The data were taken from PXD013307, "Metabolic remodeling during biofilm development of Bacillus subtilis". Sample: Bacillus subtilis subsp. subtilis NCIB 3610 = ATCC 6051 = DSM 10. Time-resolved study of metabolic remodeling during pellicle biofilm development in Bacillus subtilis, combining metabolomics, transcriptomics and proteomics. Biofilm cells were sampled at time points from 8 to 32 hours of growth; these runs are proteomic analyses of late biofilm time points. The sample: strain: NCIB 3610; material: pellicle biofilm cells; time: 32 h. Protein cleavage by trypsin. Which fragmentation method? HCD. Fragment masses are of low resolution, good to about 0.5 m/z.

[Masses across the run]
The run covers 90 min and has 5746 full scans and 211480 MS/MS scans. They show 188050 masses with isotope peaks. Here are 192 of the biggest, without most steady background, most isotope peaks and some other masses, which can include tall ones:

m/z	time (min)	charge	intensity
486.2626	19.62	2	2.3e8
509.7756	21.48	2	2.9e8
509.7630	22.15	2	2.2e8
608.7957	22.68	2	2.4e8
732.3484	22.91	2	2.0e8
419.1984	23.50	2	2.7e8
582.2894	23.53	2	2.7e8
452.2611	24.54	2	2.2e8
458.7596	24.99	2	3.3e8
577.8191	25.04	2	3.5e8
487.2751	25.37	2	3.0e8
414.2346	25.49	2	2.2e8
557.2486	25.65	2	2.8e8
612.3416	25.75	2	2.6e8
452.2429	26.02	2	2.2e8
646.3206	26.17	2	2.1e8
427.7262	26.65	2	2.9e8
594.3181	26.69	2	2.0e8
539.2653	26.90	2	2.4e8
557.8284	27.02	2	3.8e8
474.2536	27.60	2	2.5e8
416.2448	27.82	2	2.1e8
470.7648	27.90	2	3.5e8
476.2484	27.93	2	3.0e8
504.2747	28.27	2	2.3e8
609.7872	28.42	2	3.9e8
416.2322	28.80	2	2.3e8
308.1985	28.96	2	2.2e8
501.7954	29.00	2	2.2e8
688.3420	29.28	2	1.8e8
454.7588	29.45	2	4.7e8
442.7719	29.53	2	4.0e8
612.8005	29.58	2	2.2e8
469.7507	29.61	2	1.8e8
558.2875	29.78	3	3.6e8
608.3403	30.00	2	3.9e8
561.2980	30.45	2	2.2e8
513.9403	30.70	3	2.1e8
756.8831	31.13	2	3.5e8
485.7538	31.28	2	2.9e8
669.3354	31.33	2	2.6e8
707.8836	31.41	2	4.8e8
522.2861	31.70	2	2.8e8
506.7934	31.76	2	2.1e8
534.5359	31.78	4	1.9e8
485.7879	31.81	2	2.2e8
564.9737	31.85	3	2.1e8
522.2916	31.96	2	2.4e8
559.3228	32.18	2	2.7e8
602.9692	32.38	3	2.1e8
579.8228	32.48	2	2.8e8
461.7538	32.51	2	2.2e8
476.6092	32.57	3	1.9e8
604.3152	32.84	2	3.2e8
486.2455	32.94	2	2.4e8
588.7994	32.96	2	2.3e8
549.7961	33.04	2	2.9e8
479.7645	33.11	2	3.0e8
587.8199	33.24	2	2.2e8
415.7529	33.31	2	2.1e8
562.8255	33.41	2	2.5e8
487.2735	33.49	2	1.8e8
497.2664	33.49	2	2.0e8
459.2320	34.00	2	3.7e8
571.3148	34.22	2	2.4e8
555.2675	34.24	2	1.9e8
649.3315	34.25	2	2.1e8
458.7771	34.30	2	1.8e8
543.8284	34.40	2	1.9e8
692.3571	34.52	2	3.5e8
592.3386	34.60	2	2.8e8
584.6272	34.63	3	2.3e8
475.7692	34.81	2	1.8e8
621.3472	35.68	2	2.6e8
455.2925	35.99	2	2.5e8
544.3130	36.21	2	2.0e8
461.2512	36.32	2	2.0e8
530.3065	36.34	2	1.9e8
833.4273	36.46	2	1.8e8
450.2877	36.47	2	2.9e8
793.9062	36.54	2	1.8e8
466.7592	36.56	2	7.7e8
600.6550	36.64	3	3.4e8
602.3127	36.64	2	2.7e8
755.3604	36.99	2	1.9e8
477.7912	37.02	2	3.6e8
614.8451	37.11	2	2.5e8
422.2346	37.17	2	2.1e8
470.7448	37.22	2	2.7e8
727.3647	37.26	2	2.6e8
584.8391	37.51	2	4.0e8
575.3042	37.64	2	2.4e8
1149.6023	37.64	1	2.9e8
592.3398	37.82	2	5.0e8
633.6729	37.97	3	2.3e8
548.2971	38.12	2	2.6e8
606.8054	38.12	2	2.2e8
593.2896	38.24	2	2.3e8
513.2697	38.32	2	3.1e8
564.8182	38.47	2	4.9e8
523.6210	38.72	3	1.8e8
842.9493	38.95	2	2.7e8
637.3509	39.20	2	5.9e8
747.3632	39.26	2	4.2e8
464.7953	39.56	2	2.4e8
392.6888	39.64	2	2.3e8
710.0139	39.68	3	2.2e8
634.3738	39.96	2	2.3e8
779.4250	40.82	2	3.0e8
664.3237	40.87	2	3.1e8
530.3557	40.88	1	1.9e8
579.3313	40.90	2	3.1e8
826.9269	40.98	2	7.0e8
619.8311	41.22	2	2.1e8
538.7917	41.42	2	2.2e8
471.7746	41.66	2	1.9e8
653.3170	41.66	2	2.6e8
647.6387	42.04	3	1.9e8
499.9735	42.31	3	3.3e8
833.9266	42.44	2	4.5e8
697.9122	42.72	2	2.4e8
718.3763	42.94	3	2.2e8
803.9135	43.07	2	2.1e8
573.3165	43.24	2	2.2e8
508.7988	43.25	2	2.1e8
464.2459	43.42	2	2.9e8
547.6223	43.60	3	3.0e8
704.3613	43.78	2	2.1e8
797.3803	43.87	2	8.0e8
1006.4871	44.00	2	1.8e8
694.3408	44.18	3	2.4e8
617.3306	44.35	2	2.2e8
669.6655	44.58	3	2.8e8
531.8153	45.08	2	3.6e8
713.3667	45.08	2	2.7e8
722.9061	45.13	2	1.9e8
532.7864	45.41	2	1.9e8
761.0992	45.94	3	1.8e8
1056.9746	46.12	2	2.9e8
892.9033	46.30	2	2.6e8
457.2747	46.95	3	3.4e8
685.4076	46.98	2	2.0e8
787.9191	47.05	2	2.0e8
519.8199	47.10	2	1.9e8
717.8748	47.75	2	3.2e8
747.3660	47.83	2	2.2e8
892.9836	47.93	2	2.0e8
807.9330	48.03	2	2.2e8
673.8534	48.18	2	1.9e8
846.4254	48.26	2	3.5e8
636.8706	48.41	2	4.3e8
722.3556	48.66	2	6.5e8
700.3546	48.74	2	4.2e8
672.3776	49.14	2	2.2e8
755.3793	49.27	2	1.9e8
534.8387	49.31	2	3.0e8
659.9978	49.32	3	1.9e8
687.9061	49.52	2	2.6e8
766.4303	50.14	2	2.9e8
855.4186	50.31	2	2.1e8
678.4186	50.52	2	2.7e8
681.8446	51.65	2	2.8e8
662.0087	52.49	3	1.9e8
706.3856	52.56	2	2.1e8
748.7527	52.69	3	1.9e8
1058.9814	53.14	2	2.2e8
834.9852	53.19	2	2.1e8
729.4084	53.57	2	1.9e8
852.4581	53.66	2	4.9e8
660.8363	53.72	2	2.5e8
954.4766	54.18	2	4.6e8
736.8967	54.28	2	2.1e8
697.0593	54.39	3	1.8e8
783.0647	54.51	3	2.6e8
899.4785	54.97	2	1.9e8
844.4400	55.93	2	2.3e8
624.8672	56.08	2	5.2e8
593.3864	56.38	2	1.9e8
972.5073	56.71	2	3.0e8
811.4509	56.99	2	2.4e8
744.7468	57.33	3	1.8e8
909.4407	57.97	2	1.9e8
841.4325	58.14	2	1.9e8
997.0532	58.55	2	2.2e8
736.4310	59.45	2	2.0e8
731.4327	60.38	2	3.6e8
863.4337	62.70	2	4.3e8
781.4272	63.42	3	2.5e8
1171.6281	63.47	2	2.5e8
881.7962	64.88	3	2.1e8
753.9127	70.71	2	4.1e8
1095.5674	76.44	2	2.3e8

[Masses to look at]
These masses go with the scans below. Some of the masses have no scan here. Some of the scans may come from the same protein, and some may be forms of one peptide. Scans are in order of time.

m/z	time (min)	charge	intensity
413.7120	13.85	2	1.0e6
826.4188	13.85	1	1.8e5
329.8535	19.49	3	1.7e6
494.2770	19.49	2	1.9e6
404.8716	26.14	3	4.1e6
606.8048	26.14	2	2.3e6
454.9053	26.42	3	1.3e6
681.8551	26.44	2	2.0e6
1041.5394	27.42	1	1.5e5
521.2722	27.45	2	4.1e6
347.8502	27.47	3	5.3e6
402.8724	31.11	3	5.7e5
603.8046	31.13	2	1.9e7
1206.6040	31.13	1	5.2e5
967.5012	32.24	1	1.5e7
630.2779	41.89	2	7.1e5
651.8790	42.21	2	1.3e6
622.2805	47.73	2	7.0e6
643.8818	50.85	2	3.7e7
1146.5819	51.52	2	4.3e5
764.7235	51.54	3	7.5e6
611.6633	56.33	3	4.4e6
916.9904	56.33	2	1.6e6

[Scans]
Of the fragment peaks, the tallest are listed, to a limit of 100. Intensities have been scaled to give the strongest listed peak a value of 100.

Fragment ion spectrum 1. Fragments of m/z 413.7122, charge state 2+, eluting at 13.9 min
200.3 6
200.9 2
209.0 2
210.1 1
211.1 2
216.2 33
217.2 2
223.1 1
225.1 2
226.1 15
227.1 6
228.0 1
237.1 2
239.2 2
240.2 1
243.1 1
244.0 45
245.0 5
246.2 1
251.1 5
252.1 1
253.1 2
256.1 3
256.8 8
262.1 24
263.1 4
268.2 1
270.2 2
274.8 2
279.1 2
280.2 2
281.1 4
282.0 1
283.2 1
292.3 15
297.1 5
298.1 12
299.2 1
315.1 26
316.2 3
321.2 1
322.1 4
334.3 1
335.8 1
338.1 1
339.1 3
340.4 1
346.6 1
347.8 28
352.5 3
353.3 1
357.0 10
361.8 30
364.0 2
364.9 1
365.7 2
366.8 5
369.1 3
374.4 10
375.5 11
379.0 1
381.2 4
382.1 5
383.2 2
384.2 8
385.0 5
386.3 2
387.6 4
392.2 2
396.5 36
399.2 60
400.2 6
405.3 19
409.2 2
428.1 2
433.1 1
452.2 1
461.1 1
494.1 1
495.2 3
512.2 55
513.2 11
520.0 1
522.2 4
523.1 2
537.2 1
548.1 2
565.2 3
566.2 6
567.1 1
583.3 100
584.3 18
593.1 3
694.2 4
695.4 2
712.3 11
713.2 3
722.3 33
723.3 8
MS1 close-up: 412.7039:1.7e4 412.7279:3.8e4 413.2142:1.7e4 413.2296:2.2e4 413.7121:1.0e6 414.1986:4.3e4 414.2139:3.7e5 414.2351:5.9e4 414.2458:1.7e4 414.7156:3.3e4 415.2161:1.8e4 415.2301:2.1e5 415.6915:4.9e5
Leading candidate: NEALHSR
Posterior probability: 0.99
Source protein: ATP-dependent protease PrkA (prkA, P39134)
Peak identities: a2 (216.2), b2-H2O (226.1), b2 (244.0), y2 (262.1), y5^2 (292.3), b3-H2O (297.1), b3-NH3 (298.1), b3 (315.1), y6-H2O^2 (347.8), y6^2 (357.0), y3-NH3 (382.1), y3-NH3 M+1 (383.2), y3 (399.2), y4-NH3 (495.2), y4 (512.2), y4 M+1 (513.2), b5 (565.2), y5 (583.3), y5 M+1 (584.3), y6 (712.3), y6 M+1 (713.2)

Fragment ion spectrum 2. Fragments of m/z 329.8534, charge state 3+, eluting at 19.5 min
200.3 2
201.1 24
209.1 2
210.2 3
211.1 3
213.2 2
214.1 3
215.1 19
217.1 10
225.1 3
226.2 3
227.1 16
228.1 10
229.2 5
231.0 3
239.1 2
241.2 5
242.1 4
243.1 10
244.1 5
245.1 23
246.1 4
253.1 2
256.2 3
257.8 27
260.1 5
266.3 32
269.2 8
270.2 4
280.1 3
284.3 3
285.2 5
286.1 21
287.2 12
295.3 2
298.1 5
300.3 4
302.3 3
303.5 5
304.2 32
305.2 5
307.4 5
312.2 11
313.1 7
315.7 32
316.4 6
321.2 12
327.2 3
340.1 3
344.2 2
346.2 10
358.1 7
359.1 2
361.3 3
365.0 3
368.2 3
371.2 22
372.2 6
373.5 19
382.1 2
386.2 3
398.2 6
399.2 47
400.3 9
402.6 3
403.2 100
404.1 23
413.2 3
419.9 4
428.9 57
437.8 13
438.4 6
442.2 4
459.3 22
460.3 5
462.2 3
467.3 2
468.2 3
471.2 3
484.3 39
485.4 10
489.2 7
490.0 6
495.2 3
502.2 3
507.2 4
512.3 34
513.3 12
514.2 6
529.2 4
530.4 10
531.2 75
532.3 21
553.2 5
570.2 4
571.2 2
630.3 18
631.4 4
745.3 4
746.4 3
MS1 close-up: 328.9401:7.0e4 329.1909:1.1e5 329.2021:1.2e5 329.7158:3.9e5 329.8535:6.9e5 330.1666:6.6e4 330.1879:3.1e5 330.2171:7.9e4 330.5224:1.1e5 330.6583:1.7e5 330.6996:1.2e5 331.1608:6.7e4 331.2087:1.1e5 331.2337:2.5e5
Leading candidate: IEDVKVER
Posterior probability: 0.99
Source protein: ATP-dependent protease PrkA (prkA, P39134)
Peak identities: a2 (215.1), b2 (243.1), y4^2 (266.3), y2-H2O (286.1), y2 (304.2), y5^2 (315.7), b3 (358.1), b3 M+1 (359.1), y6^2 (373.5), y3 (403.2), y3 M+1 (404.1), y7^2 (437.8), y4 (531.2), y4 M+1 (532.3), y5 (630.3), y5 M+1 (631.4)

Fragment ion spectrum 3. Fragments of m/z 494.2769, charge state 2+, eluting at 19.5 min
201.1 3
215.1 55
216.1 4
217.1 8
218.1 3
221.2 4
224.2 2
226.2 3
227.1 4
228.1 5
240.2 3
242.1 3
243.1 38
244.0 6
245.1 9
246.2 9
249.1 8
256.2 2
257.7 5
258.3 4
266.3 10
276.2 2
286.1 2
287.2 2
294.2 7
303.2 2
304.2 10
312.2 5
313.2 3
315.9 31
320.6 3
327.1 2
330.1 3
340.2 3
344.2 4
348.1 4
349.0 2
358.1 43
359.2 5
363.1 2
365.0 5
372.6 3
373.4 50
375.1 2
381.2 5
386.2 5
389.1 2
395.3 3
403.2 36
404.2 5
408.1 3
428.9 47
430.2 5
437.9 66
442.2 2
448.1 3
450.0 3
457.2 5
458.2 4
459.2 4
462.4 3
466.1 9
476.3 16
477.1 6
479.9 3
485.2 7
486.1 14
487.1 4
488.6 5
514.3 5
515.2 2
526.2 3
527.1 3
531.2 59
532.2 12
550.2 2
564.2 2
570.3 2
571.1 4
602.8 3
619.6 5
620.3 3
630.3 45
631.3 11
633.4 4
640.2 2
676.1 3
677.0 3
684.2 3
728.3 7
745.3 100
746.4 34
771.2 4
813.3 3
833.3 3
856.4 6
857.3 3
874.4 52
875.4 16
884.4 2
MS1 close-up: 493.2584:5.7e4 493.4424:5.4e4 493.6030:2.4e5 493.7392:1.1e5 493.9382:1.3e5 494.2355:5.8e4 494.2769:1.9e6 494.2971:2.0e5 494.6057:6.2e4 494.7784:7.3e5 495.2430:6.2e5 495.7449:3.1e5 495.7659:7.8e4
Same neutral mass as scan 2, in a different charge state and at about the same time. Shared peaks include scan 2's y2, y3, y4, y4^2, y5, y5^2, y6^2 and y7^2.
Leading candidate: IEDVKVER
Posterior probability: 0.99
Source protein: ATP-dependent protease PrkA (prkA, P39134)
Peak identities: a2 (215.1), b2 (243.1), y4^2 (266.3), y2-H2O (286.1), y2 (304.2), y5^2 (315.9), b3-H2O (340.2), b3 (358.1), b3 M+1 (359.2), y6^2 (373.4), y3-NH3 (386.2), y3 (403.2), y3 M+1 (404.2), y7^2 (437.9), b4 (457.2), parent-NH3^2 (486.1), y4 (531.2), y4 M+1 (532.2), y5 (630.3), y5 M+1 (631.3), y6 (745.3), y6 M+1 (746.4), y7-H2O (856.4), y7 (874.4), y7 M+1 (875.4)

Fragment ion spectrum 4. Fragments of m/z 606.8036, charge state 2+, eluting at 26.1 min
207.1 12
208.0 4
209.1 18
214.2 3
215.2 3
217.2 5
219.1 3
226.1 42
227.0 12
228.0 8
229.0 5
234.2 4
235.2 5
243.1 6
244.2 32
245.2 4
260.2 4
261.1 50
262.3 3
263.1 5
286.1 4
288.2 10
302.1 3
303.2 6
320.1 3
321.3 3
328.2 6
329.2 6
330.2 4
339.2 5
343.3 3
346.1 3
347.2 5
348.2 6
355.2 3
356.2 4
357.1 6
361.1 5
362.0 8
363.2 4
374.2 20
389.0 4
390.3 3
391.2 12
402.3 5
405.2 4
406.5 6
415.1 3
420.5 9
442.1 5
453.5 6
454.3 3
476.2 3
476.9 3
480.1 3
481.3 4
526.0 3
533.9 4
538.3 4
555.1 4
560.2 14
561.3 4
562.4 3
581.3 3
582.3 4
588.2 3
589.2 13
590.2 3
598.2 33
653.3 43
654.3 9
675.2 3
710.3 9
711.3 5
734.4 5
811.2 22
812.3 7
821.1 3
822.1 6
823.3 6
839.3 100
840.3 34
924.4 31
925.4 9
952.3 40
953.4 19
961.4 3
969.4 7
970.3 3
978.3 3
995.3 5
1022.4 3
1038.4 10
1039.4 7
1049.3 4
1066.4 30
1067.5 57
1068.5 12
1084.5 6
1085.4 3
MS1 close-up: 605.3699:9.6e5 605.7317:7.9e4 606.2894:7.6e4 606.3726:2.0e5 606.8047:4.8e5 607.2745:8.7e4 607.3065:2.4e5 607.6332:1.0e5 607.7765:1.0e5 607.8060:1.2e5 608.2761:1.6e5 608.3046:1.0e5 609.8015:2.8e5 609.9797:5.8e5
Leading candidate: AYRFDGELNK
Posterior probability: 0.99
Source protein: ATP-dependent protease PrkA (prkA, P39134)
Peak identities: a2 (207.1), y2-H2O (243.1), y2 (261.1), y3-H2O (356.2), y3-NH3 (357.1), y3 (374.2), b3 (391.2), b4 (538.3), y5 (560.2), y5 M+1 (561.3), parent-H2O^2 (598.2), b5 (653.3), b5 M+1 (654.3), y6 (675.2), b6 (710.3), b6 M+1 (711.3), b7 (839.3), b7 M+1 (840.3), b8 (952.3), b8 M+1 (953.4), y8-NH3 (961.4), a9 (1038.4), b9 (1066.4)

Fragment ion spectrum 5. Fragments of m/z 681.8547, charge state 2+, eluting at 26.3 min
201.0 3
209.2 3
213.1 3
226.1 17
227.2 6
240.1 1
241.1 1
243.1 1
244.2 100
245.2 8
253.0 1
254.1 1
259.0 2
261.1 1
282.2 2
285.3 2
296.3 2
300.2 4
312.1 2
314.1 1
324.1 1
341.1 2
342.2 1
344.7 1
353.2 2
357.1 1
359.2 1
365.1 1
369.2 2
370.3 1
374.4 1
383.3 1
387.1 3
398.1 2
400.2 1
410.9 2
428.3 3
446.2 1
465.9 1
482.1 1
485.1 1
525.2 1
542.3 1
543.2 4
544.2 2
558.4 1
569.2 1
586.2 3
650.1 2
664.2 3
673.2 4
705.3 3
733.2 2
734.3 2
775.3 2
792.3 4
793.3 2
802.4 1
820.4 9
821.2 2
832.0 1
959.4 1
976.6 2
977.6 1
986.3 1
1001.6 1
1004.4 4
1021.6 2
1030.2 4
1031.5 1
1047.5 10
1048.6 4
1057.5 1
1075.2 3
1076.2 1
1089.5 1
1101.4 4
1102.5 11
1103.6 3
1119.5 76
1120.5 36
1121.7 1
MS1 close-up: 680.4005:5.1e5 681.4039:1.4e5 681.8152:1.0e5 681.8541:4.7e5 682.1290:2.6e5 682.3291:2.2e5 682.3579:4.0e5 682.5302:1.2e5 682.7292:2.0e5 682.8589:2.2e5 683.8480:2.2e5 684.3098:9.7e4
Leading candidate: RTGIGTFSPSDPK
Posterior probability: 0.99
Source protein: ATP-dependent protease PrkA (prkA, P39134)
Peak identities: y2-H2O (226.1), y2 (244.2), b4 (428.3), y5 (543.2), y5 M+1 (544.2), b6 (586.2), a7 (705.3), b7 (733.2), b8 (820.4), b8 M+1 (821.2), b10 (1004.4), b11-H2O (1101.4), b11-NH3 (1102.5), b11-NH3 M+1 (1103.6), b11 (1119.5), b11 M+1 (1120.5)

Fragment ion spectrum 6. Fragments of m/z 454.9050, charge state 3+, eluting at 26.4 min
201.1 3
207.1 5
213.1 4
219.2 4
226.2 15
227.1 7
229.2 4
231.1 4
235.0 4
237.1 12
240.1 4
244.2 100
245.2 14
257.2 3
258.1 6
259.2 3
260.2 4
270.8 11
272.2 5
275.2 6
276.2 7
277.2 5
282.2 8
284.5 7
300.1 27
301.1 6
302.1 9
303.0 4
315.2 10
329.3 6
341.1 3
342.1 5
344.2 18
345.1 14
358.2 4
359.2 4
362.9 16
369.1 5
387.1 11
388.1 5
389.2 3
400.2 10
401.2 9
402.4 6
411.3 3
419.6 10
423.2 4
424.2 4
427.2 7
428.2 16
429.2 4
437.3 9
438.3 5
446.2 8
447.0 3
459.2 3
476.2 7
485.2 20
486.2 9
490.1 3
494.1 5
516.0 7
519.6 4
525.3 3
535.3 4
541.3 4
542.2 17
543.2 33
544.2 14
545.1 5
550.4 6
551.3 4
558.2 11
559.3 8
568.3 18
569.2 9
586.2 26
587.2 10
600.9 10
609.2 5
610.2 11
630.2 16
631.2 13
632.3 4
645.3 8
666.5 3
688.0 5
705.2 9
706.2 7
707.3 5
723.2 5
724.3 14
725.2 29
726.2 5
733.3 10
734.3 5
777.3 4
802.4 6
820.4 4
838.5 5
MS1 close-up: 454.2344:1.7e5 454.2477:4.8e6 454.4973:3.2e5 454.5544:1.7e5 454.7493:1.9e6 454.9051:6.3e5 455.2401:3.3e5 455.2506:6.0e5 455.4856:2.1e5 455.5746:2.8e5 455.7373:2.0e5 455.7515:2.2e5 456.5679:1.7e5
Same neutral mass as scan 5, at another charge and at about the same time. Recurring here: that scan's b4, b6, b7, b8, y2 and y5.
Leading candidate: RTGIGTFSPSDPK
Posterior probability: 0.99
Source protein: ATP-dependent protease PrkA (prkA, P39134)
Peak identities: y2 (244.2), b2 (258.1), y3-H2O (341.1), a4 (400.2), b4 (428.2), b4 M+1 (429.2), y4 (446.2), b5 (485.2), b5 M+1 (486.2), y5 (543.2), y5 M+1 (544.2), b6 (586.2), b6 M+1 (587.2), y6 (630.2), b7 (733.3), b7 M+1 (734.3), y7 (777.3), b8 (820.4)

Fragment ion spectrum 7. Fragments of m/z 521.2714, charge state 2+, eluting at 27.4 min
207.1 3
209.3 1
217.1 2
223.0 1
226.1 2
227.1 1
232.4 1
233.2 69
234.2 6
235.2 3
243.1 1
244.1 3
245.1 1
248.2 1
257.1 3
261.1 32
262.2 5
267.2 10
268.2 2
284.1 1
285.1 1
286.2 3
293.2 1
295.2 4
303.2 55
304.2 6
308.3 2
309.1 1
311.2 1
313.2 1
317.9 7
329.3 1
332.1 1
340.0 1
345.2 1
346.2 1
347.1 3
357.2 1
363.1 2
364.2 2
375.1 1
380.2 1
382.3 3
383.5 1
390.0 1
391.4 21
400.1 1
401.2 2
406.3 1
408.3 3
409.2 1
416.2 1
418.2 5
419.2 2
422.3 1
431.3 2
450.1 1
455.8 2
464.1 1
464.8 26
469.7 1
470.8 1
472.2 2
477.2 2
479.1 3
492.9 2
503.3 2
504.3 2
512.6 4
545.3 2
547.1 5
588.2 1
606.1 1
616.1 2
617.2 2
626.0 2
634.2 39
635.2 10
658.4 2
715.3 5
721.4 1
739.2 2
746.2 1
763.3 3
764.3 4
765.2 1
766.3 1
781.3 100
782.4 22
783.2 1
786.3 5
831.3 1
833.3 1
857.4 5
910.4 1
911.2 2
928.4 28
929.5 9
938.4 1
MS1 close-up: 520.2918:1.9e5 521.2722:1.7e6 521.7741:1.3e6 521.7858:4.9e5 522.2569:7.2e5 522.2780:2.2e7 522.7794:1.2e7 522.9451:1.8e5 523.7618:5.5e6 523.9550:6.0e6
Leading candidate: IFFSEDKR
Posterior probability: 0.99
Source protein: ATP-dependent protease PrkA (prkA, P39134)
Peak identities: a2 (233.2), b2-NH3 (244.1), b2 (261.1), y2-NH3 (286.2), y2 (303.2), y6^2 (391.4), b3 (408.3), b3 M+1 (409.2), y3 (418.2), y3 M+1 (419.2), y7^2 (464.8), y5-NH3 (617.2), y5 (634.2), y5 M+1 (635.2), y6-H2O (763.3), y6-NH3 (764.3), y6-NH3 M+1 (765.2), y6 (781.3), y6 M+1 (782.4), y7 (928.4), y7 M+1 (929.5)

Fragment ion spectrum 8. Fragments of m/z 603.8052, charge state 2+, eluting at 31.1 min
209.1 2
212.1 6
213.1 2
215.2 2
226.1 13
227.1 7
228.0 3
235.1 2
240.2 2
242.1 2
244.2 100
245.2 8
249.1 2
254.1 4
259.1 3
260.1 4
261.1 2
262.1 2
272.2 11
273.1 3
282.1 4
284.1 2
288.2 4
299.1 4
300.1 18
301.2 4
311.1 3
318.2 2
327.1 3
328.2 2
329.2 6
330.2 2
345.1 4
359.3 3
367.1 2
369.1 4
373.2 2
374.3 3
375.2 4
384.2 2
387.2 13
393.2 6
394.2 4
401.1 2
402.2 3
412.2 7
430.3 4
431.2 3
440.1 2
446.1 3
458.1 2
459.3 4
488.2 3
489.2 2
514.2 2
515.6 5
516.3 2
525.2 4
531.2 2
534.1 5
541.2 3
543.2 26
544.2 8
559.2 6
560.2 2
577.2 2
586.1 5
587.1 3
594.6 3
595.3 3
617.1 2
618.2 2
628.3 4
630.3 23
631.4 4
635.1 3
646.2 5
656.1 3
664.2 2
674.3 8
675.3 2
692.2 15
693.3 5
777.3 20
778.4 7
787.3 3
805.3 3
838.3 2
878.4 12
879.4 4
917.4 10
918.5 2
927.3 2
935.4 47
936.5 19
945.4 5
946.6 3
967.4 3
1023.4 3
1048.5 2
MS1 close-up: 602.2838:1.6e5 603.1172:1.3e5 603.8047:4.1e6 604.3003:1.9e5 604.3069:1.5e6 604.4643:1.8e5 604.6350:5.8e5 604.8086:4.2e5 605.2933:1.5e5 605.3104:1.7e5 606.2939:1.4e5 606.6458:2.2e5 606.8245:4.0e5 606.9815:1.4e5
Against scan 6, the neutral mass is about 156.10 Da lighter. The peaks in common include that scan's y4, y5, y6 and y7. Moved by the same mass: that scan's b4 to 272.2 (b3 here), b5 to 329.2 (b4 here), b6 to 430.3 (b5 here), b7 to 577.2 (b6 here).
Leading candidate: TGIGTFSPSDPK
Posterior probability: 0.99
Source protein: ATP-dependent protease PrkA (prkA, P39134)
Peak identities: y2-H2O (226.1), y2 or a3 (244.2), b3-H2O (254.1), b3 (272.2), b4-H2O (311.1), b4 (329.2), b5-H2O (412.2), b5 (430.3), y4 (446.1), y5 (543.2), y5 M+1 (544.2), b6 (577.2), y6 (630.3), y6 M+1 (631.4), y7 (777.3), y7 M+1 (778.4), y8 (878.4), y8 M+1 (879.4), y9-H2O (917.4), y9 (935.4), y9 M+1 (936.5), b10-H2O (945.4), y10 (1048.5)

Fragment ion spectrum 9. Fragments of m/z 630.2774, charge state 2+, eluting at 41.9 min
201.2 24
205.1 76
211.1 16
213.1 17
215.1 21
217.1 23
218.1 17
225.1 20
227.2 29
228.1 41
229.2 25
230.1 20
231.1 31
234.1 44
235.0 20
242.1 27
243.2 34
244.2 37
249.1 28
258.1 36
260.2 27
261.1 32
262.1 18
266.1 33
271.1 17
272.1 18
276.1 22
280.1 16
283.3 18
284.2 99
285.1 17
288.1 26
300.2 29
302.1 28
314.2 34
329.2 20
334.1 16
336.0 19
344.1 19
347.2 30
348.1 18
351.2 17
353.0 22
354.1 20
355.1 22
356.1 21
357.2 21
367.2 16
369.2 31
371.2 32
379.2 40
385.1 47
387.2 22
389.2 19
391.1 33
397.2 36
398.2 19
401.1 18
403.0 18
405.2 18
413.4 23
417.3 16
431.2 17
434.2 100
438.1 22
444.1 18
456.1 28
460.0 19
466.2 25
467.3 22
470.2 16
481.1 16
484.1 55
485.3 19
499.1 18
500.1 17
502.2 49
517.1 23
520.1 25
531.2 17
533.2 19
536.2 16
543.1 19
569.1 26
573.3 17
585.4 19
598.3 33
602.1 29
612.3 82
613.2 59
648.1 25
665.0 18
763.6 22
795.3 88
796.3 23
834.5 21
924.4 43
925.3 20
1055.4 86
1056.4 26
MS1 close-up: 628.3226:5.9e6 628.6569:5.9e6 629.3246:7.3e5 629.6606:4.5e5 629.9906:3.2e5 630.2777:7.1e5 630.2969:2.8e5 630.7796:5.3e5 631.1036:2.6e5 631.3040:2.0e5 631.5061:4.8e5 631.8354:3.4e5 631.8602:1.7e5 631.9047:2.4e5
Leading candidate: GM(+15.99)MEFQEMLK
Posterior probability: 0.85
Also possible: GMM(+15.99)EFQEMLK (0.15)
Source protein: ATP-dependent protease PrkA (prkA, P39134)
Peak identities for the leading candidate: b2 (205.1), y2-H2O (242.1), y2 (260.2), b3 (336.0), y3 (391.1), y4 (520.1), b5 (612.3), y5 (648.1), y6 (795.3), y6 M+1 (796.3), y7 (924.4), y7 M+1 (925.3), y8 (1055.4), y8 M+1 (1056.4)

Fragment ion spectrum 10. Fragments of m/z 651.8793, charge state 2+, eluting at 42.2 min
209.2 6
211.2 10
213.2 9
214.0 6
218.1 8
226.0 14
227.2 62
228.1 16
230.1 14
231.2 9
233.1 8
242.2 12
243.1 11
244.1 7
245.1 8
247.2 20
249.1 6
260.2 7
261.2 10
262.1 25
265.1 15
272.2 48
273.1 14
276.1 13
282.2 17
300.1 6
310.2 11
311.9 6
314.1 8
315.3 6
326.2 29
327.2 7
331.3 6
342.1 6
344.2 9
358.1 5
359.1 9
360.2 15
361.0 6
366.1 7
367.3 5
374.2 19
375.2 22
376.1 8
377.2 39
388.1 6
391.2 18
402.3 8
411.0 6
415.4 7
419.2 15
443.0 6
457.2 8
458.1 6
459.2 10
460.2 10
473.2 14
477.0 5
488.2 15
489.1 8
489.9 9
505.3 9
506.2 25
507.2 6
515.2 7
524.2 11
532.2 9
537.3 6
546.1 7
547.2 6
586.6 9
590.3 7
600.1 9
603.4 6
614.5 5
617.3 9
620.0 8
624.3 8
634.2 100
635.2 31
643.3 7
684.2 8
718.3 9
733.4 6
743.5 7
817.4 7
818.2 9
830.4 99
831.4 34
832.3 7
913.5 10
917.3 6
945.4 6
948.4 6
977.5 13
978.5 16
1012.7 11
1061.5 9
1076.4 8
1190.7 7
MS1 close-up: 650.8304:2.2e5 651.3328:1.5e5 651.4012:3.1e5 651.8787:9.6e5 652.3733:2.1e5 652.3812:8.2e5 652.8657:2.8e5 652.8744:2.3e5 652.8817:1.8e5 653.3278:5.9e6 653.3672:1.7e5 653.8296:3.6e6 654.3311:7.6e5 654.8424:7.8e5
Leading candidate: IIVM(+15.99)PVPYNLK
Posterior probability: 0.99
Source protein: ATP-dependent protease PrkA (prkA, P39134)
Peak identities: b2-H2O (209.2), b2 (227.2), y2-H2O (242.2), y2 (260.2), b3 (326.2), y3 (374.2), b4 (473.2), y4 (537.3), y5-NH3 (617.3), y5 (634.2), y5 M+1 (635.2), y6 (733.4), y7 (830.4), y7 M+1 (831.4), y8 (977.5), y9 (1076.4)

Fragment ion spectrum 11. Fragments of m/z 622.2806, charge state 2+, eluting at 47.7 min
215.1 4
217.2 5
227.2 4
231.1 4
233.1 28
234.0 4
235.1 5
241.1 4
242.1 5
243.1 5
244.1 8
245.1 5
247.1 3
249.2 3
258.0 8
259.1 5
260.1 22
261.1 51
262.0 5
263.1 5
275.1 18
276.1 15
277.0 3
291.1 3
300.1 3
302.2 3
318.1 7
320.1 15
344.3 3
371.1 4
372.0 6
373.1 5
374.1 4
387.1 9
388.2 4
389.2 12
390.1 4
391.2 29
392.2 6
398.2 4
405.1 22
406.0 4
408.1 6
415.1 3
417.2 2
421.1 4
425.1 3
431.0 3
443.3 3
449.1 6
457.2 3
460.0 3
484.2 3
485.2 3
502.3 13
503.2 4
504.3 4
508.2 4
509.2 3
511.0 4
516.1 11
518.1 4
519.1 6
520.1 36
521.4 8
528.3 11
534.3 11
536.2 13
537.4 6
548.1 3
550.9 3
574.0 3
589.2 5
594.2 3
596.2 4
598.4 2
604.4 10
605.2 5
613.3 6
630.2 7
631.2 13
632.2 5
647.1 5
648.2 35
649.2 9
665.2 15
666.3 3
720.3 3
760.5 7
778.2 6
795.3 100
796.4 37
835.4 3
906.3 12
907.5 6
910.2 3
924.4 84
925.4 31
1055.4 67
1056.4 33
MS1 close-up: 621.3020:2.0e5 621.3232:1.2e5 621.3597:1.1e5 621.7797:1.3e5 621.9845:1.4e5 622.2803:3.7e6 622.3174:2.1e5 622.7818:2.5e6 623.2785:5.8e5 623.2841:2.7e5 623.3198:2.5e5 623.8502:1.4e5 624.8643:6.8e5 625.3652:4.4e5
Against scan 9, the neutral mass is about 15.99 Da lighter. Recurring here: that scan's y2, y3, y4, y5, y6, y7 and y8. Moved by the same mass: that scan's b3 to 320.1, b5 to 596.2.
Leading candidate: GMMEFQEMLK
Posterior probability: 0.99
Source protein: ATP-dependent protease PrkA (prkA, P39134)
Peak identities: y2-H2O (242.1), y2 (260.1), b3 (320.1), y6-H2O^2 (389.2), y3 (391.2), y3 M+1 (392.2), a4 (421.1), b4-H2O (431.0), b4 (449.1), y4-H2O (502.3), y4 (520.1), y8^2 (528.3), b5 (596.2), y5-H2O (630.2), y5-NH3 (631.2), y5-NH3 M+1 (632.2), y5 (648.2), y5 M+1 (649.2), y6 (795.3), y6 M+1 (796.4), y7-H2O (906.3), y7-H2O M+1 (907.5), y7 (924.4), y7 M+1 (925.4), y8 (1055.4), y8 M+1 (1056.4)

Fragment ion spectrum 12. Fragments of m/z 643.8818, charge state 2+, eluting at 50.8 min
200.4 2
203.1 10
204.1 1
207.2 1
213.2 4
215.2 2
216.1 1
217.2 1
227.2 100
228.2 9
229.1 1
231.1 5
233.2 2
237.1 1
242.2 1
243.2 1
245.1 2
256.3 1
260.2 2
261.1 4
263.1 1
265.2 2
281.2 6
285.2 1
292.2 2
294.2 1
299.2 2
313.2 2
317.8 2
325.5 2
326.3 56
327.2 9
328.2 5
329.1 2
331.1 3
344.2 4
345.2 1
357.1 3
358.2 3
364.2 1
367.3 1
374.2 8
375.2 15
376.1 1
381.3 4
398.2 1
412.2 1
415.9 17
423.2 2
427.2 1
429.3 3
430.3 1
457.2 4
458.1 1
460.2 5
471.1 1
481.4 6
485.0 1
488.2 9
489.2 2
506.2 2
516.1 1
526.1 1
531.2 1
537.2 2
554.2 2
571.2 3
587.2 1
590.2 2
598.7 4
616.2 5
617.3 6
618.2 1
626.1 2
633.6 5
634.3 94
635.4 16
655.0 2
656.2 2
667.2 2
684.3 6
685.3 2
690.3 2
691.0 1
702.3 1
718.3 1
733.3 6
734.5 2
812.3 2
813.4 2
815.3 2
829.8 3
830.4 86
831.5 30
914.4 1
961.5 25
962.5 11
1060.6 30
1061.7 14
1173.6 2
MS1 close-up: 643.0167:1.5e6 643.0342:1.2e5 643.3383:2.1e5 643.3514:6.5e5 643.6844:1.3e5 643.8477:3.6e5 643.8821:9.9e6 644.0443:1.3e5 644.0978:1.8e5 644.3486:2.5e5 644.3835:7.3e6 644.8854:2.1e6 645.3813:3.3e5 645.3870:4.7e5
Compared with scan 10, the neutral mass is about 15.99 Da lighter. Shared peaks include scan 10's b2, b3, y3, y4, y5, y6 and y7. Moved by the same mass: scan 10's b4 to 457.2, y8 to 961.5, y9 to 1060.6.
Leading candidate: IIVMPVPYNLK
Posterior probability: 0.99
Source protein: ATP-dependent protease PrkA (prkA, P39134)
Peak identities: b2 (227.2), b3 (326.3), y3-NH3 (357.1), y3 (374.2), y7^2 (415.9), a4 (429.3), b4 (457.2), b4 M+1 (458.1), y8^2 (481.4), y4 (537.2), b5 (554.2), y5-NH3 (617.3), y5-NH3 M+1 (618.2), y5 (634.3), y6 (733.3), y6 M+1 (734.5), y7-NH3 (813.4), y7 (830.4), y7 M+1 (831.5), y8 (961.5), y8 M+1 (962.5), y9 (1060.6), y9 M+1 (1061.7)

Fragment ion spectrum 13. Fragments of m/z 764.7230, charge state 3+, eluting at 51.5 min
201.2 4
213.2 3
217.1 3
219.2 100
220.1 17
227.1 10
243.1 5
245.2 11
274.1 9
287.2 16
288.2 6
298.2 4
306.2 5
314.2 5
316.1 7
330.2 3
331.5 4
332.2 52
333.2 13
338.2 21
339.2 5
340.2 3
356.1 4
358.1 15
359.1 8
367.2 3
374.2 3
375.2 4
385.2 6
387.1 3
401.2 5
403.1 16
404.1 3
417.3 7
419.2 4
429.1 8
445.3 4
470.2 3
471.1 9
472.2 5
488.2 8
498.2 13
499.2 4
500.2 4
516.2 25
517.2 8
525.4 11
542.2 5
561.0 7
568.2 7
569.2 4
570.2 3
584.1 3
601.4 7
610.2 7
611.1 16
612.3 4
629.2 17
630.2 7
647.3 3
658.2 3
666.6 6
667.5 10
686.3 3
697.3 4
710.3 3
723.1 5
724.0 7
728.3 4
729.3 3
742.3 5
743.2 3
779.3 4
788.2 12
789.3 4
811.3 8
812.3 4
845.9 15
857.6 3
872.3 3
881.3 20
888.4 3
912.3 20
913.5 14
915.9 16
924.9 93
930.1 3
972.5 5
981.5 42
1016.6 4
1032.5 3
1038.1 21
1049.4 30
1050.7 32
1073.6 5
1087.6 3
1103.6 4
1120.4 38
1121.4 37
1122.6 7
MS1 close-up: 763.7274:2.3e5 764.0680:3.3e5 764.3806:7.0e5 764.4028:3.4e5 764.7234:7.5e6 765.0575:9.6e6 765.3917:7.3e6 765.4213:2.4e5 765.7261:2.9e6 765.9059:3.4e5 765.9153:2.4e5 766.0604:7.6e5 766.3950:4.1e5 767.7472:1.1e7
Leading candidate: FALISADELIVAHTNETEYR
Posterior probability: 0.99
Source protein: ATP-dependent protease PrkA (prkA, P39134)
Peak identities: b2 (219.2), b3-H2O (314.2), b3 (332.2), y2 (338.2), b4 (445.3), y8^2 (525.4), y4 (568.2), y4 M+1 (569.2), y5 (697.3), y13^2 (788.2), y6 (811.3), y6 M+1 (812.3), y14^2 (845.9), y15^2 (881.3), y7 (912.3), y16-NH3^2 or y16-H2O^2 (915.9), y16^2 (924.9), y17^2 (981.5), y8 (1049.4), b19-H2O^2 (1050.7), b10 (1073.6), y9 (1120.4)

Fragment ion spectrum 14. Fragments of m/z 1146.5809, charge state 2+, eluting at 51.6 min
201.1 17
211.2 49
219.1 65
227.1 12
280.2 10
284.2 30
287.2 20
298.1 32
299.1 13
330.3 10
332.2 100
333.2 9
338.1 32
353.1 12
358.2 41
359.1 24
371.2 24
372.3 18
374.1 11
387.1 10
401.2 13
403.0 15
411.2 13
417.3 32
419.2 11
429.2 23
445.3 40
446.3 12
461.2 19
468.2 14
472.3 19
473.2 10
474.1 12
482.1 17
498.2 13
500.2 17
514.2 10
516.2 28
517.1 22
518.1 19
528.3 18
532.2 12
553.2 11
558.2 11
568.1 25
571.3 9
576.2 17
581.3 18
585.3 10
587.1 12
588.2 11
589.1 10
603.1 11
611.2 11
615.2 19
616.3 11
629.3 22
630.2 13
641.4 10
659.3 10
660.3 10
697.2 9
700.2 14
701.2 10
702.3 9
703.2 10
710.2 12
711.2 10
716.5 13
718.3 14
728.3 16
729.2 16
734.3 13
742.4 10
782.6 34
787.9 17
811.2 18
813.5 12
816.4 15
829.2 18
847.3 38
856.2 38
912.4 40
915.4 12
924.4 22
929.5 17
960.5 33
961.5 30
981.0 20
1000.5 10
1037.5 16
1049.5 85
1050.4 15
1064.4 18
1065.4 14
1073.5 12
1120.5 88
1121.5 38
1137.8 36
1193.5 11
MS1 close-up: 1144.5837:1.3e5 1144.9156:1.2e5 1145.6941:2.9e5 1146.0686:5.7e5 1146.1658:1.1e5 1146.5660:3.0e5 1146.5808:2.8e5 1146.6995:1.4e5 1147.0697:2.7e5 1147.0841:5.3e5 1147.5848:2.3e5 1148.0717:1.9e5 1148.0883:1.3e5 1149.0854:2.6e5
Same neutral mass as scan 13, in a different charge state and at about the same time. Shared peaks include that scan's y5, y6, y7, y8, y9, y13^2, y16^2 and y17^2.
Leading candidate: FALISADELIVAHTNETEYR
Posterior probability: 0.99
Source protein: ATP-dependent protease PrkA (prkA, P39134)
Peak identities: b2-H2O (201.1), b2 (219.1), b3 (332.2), y2 (338.1), a4 (417.3), b4 (445.3), b4 M+1 (446.3), b5-H2O (514.2), b5 (532.2), y4 (568.1), b6-H2O (585.3), y5 (697.2), b7 (718.3), y13^2 (787.9), y6 (811.2), b8 (847.3), y7 (912.4), y16^2 (924.4), b9 (960.5), y17^2 (981.0), y18^2 (1037.5), y8 (1049.5), y8 M+1 (1050.4), y9 (1120.5), y9 M+1 (1121.5), parent-H2O^2 (1137.8)

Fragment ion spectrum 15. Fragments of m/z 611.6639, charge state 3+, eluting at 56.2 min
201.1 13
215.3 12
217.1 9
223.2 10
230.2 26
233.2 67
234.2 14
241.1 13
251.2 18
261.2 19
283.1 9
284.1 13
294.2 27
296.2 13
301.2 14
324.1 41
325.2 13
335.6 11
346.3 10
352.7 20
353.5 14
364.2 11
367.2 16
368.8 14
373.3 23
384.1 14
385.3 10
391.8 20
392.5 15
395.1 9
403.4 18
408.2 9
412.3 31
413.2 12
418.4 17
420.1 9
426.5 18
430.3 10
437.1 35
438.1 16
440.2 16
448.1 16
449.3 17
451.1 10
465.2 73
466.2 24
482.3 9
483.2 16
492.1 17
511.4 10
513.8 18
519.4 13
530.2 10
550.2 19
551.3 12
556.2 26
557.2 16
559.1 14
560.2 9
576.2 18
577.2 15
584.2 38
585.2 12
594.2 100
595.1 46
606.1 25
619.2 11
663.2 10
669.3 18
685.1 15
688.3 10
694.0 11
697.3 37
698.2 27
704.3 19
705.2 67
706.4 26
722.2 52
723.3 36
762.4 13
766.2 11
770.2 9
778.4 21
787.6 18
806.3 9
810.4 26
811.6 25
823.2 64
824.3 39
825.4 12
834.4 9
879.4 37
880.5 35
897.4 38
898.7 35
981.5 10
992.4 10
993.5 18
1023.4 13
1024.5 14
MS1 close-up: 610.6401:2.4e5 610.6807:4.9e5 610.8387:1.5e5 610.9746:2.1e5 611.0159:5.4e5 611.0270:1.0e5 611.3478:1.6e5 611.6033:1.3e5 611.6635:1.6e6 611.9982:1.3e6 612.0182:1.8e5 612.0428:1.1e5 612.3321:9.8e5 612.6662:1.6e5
Leading candidate: FLWHLLSLTQEGNFK
Posterior probability: 0.99
Source protein: ATP-dependent protease PrkA (prkA, P39134)
Peak identities: a2 or y4^2 (233.2), y2 (294.2), y3 (408.2), y7^2 (412.3), y4-NH3 (448.1), b7^2 (449.3), y4 (465.2), y4 M+1 (466.2), b9^2 or a4 (556.2), y5-H2O (576.2), b4 (584.2), b4 M+1 (585.2), y5 (594.2), y5 M+1 (595.1), y12^2 (694.0), b5 (697.3), y6-H2O or b12-H2O^2 (704.3), y6 (722.2), b6 (810.4), y7 (823.2), y7 M+1 (824.3), b7 (897.4), y9 (1023.4)

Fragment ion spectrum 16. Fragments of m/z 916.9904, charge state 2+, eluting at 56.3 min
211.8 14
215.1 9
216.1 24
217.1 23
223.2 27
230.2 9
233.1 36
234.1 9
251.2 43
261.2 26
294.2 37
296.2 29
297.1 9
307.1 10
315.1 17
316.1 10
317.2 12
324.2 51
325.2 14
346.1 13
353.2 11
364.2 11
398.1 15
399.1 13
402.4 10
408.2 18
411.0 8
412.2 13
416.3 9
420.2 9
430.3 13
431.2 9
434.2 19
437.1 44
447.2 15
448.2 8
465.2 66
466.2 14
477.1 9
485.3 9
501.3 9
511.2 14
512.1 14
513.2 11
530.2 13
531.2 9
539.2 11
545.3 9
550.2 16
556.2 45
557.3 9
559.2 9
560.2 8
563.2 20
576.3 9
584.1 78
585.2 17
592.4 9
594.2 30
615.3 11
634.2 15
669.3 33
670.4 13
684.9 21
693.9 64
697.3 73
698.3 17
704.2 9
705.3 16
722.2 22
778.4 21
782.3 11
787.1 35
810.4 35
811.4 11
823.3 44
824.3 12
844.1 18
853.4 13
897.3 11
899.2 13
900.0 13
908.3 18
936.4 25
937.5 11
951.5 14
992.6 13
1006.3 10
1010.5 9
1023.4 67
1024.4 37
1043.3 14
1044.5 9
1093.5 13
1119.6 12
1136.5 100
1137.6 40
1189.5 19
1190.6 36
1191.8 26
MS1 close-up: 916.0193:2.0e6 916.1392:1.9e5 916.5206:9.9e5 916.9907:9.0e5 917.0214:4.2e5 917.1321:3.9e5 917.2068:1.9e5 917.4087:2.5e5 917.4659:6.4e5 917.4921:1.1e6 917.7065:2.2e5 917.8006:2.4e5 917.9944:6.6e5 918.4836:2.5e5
Same neutral mass as scan 15, in a different charge state and at about the same time. The peaks in common include that scan's y3, y4, y5, y6, y7, y7^2, y9 and y12^2.
Leading candidate: FLWHLLSLTQEGNFK
Posterior probability: 0.99
Source protein: ATP-dependent protease PrkA (prkA, P39134)
Peak identities: a2 (233.1), b2 (261.2), y2 (294.2), y3 (408.2), y7^2 (412.2), b3 (447.2), y4 (465.2), y4 M+1 (466.2), a4 or b9^2 (556.2), b4 (584.1), b4 M+1 (585.2), y5 (594.2), a5 (669.3), y12^2 (693.9), b5 (697.3), b5 M+1 (698.3), y6-NH3 (705.3), y6 (722.2), y13^2 (787.1), b6 (810.4), b6 M+1 (811.4), y7 (823.3), y7 M+1 (824.3), b7 (897.3), y8 (936.4), y8 M+1 (937.5), b8 (1010.5), y9 (1023.4), y9 M+1 (1024.4), y10 (1136.5), y10 M+1 (1137.6)

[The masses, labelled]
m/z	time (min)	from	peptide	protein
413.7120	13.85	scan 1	NEALHSR	prkA
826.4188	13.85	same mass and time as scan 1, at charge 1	NEALHSR	prkA
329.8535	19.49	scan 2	IEDVKVER	prkA
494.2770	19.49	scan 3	IEDVKVER	prkA
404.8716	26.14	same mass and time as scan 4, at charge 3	AYRFDGELNK	prkA
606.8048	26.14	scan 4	AYRFDGELNK	prkA
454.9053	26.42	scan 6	RTGIGTFSPSDPK	prkA
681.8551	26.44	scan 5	RTGIGTFSPSDPK	prkA
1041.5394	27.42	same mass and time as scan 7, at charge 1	IFFSEDKR	prkA
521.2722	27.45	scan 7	IFFSEDKR	prkA
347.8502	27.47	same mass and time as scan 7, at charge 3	IFFSEDKR	prkA
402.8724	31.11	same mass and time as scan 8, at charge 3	TGIGTFSPSDPK	prkA
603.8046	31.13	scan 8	TGIGTFSPSDPK	prkA
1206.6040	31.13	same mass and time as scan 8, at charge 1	TGIGTFSPSDPK	prkA
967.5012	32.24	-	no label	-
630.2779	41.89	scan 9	GM(+15.99)MEFQEMLK (site uncertain)	prkA
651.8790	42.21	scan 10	IIVM(+15.99)PVPYNLK	prkA
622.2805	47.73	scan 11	GMMEFQEMLK	prkA
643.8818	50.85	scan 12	IIVMPVPYNLK	prkA
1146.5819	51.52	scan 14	FALISADELIVAHTNETEYR	prkA
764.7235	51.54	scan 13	FALISADELIVAHTNETEYR	prkA
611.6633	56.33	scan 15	FLWHLLSLTQEGNFK	prkA
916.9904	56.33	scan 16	FLWHLLSLTQEGNFK	prkA

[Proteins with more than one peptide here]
- Scans 1, 2, 3, 4, 5, 6, 7, 8, 9, 10, 11, 12, 13, 14, 15 and 16: 10 peptides of ATP-dependent protease PrkA (prkA, P39134). These scans cover residues 182-209, 236-245, 249-258, 263-277, 281-300 and 308-325 of its 631 residues.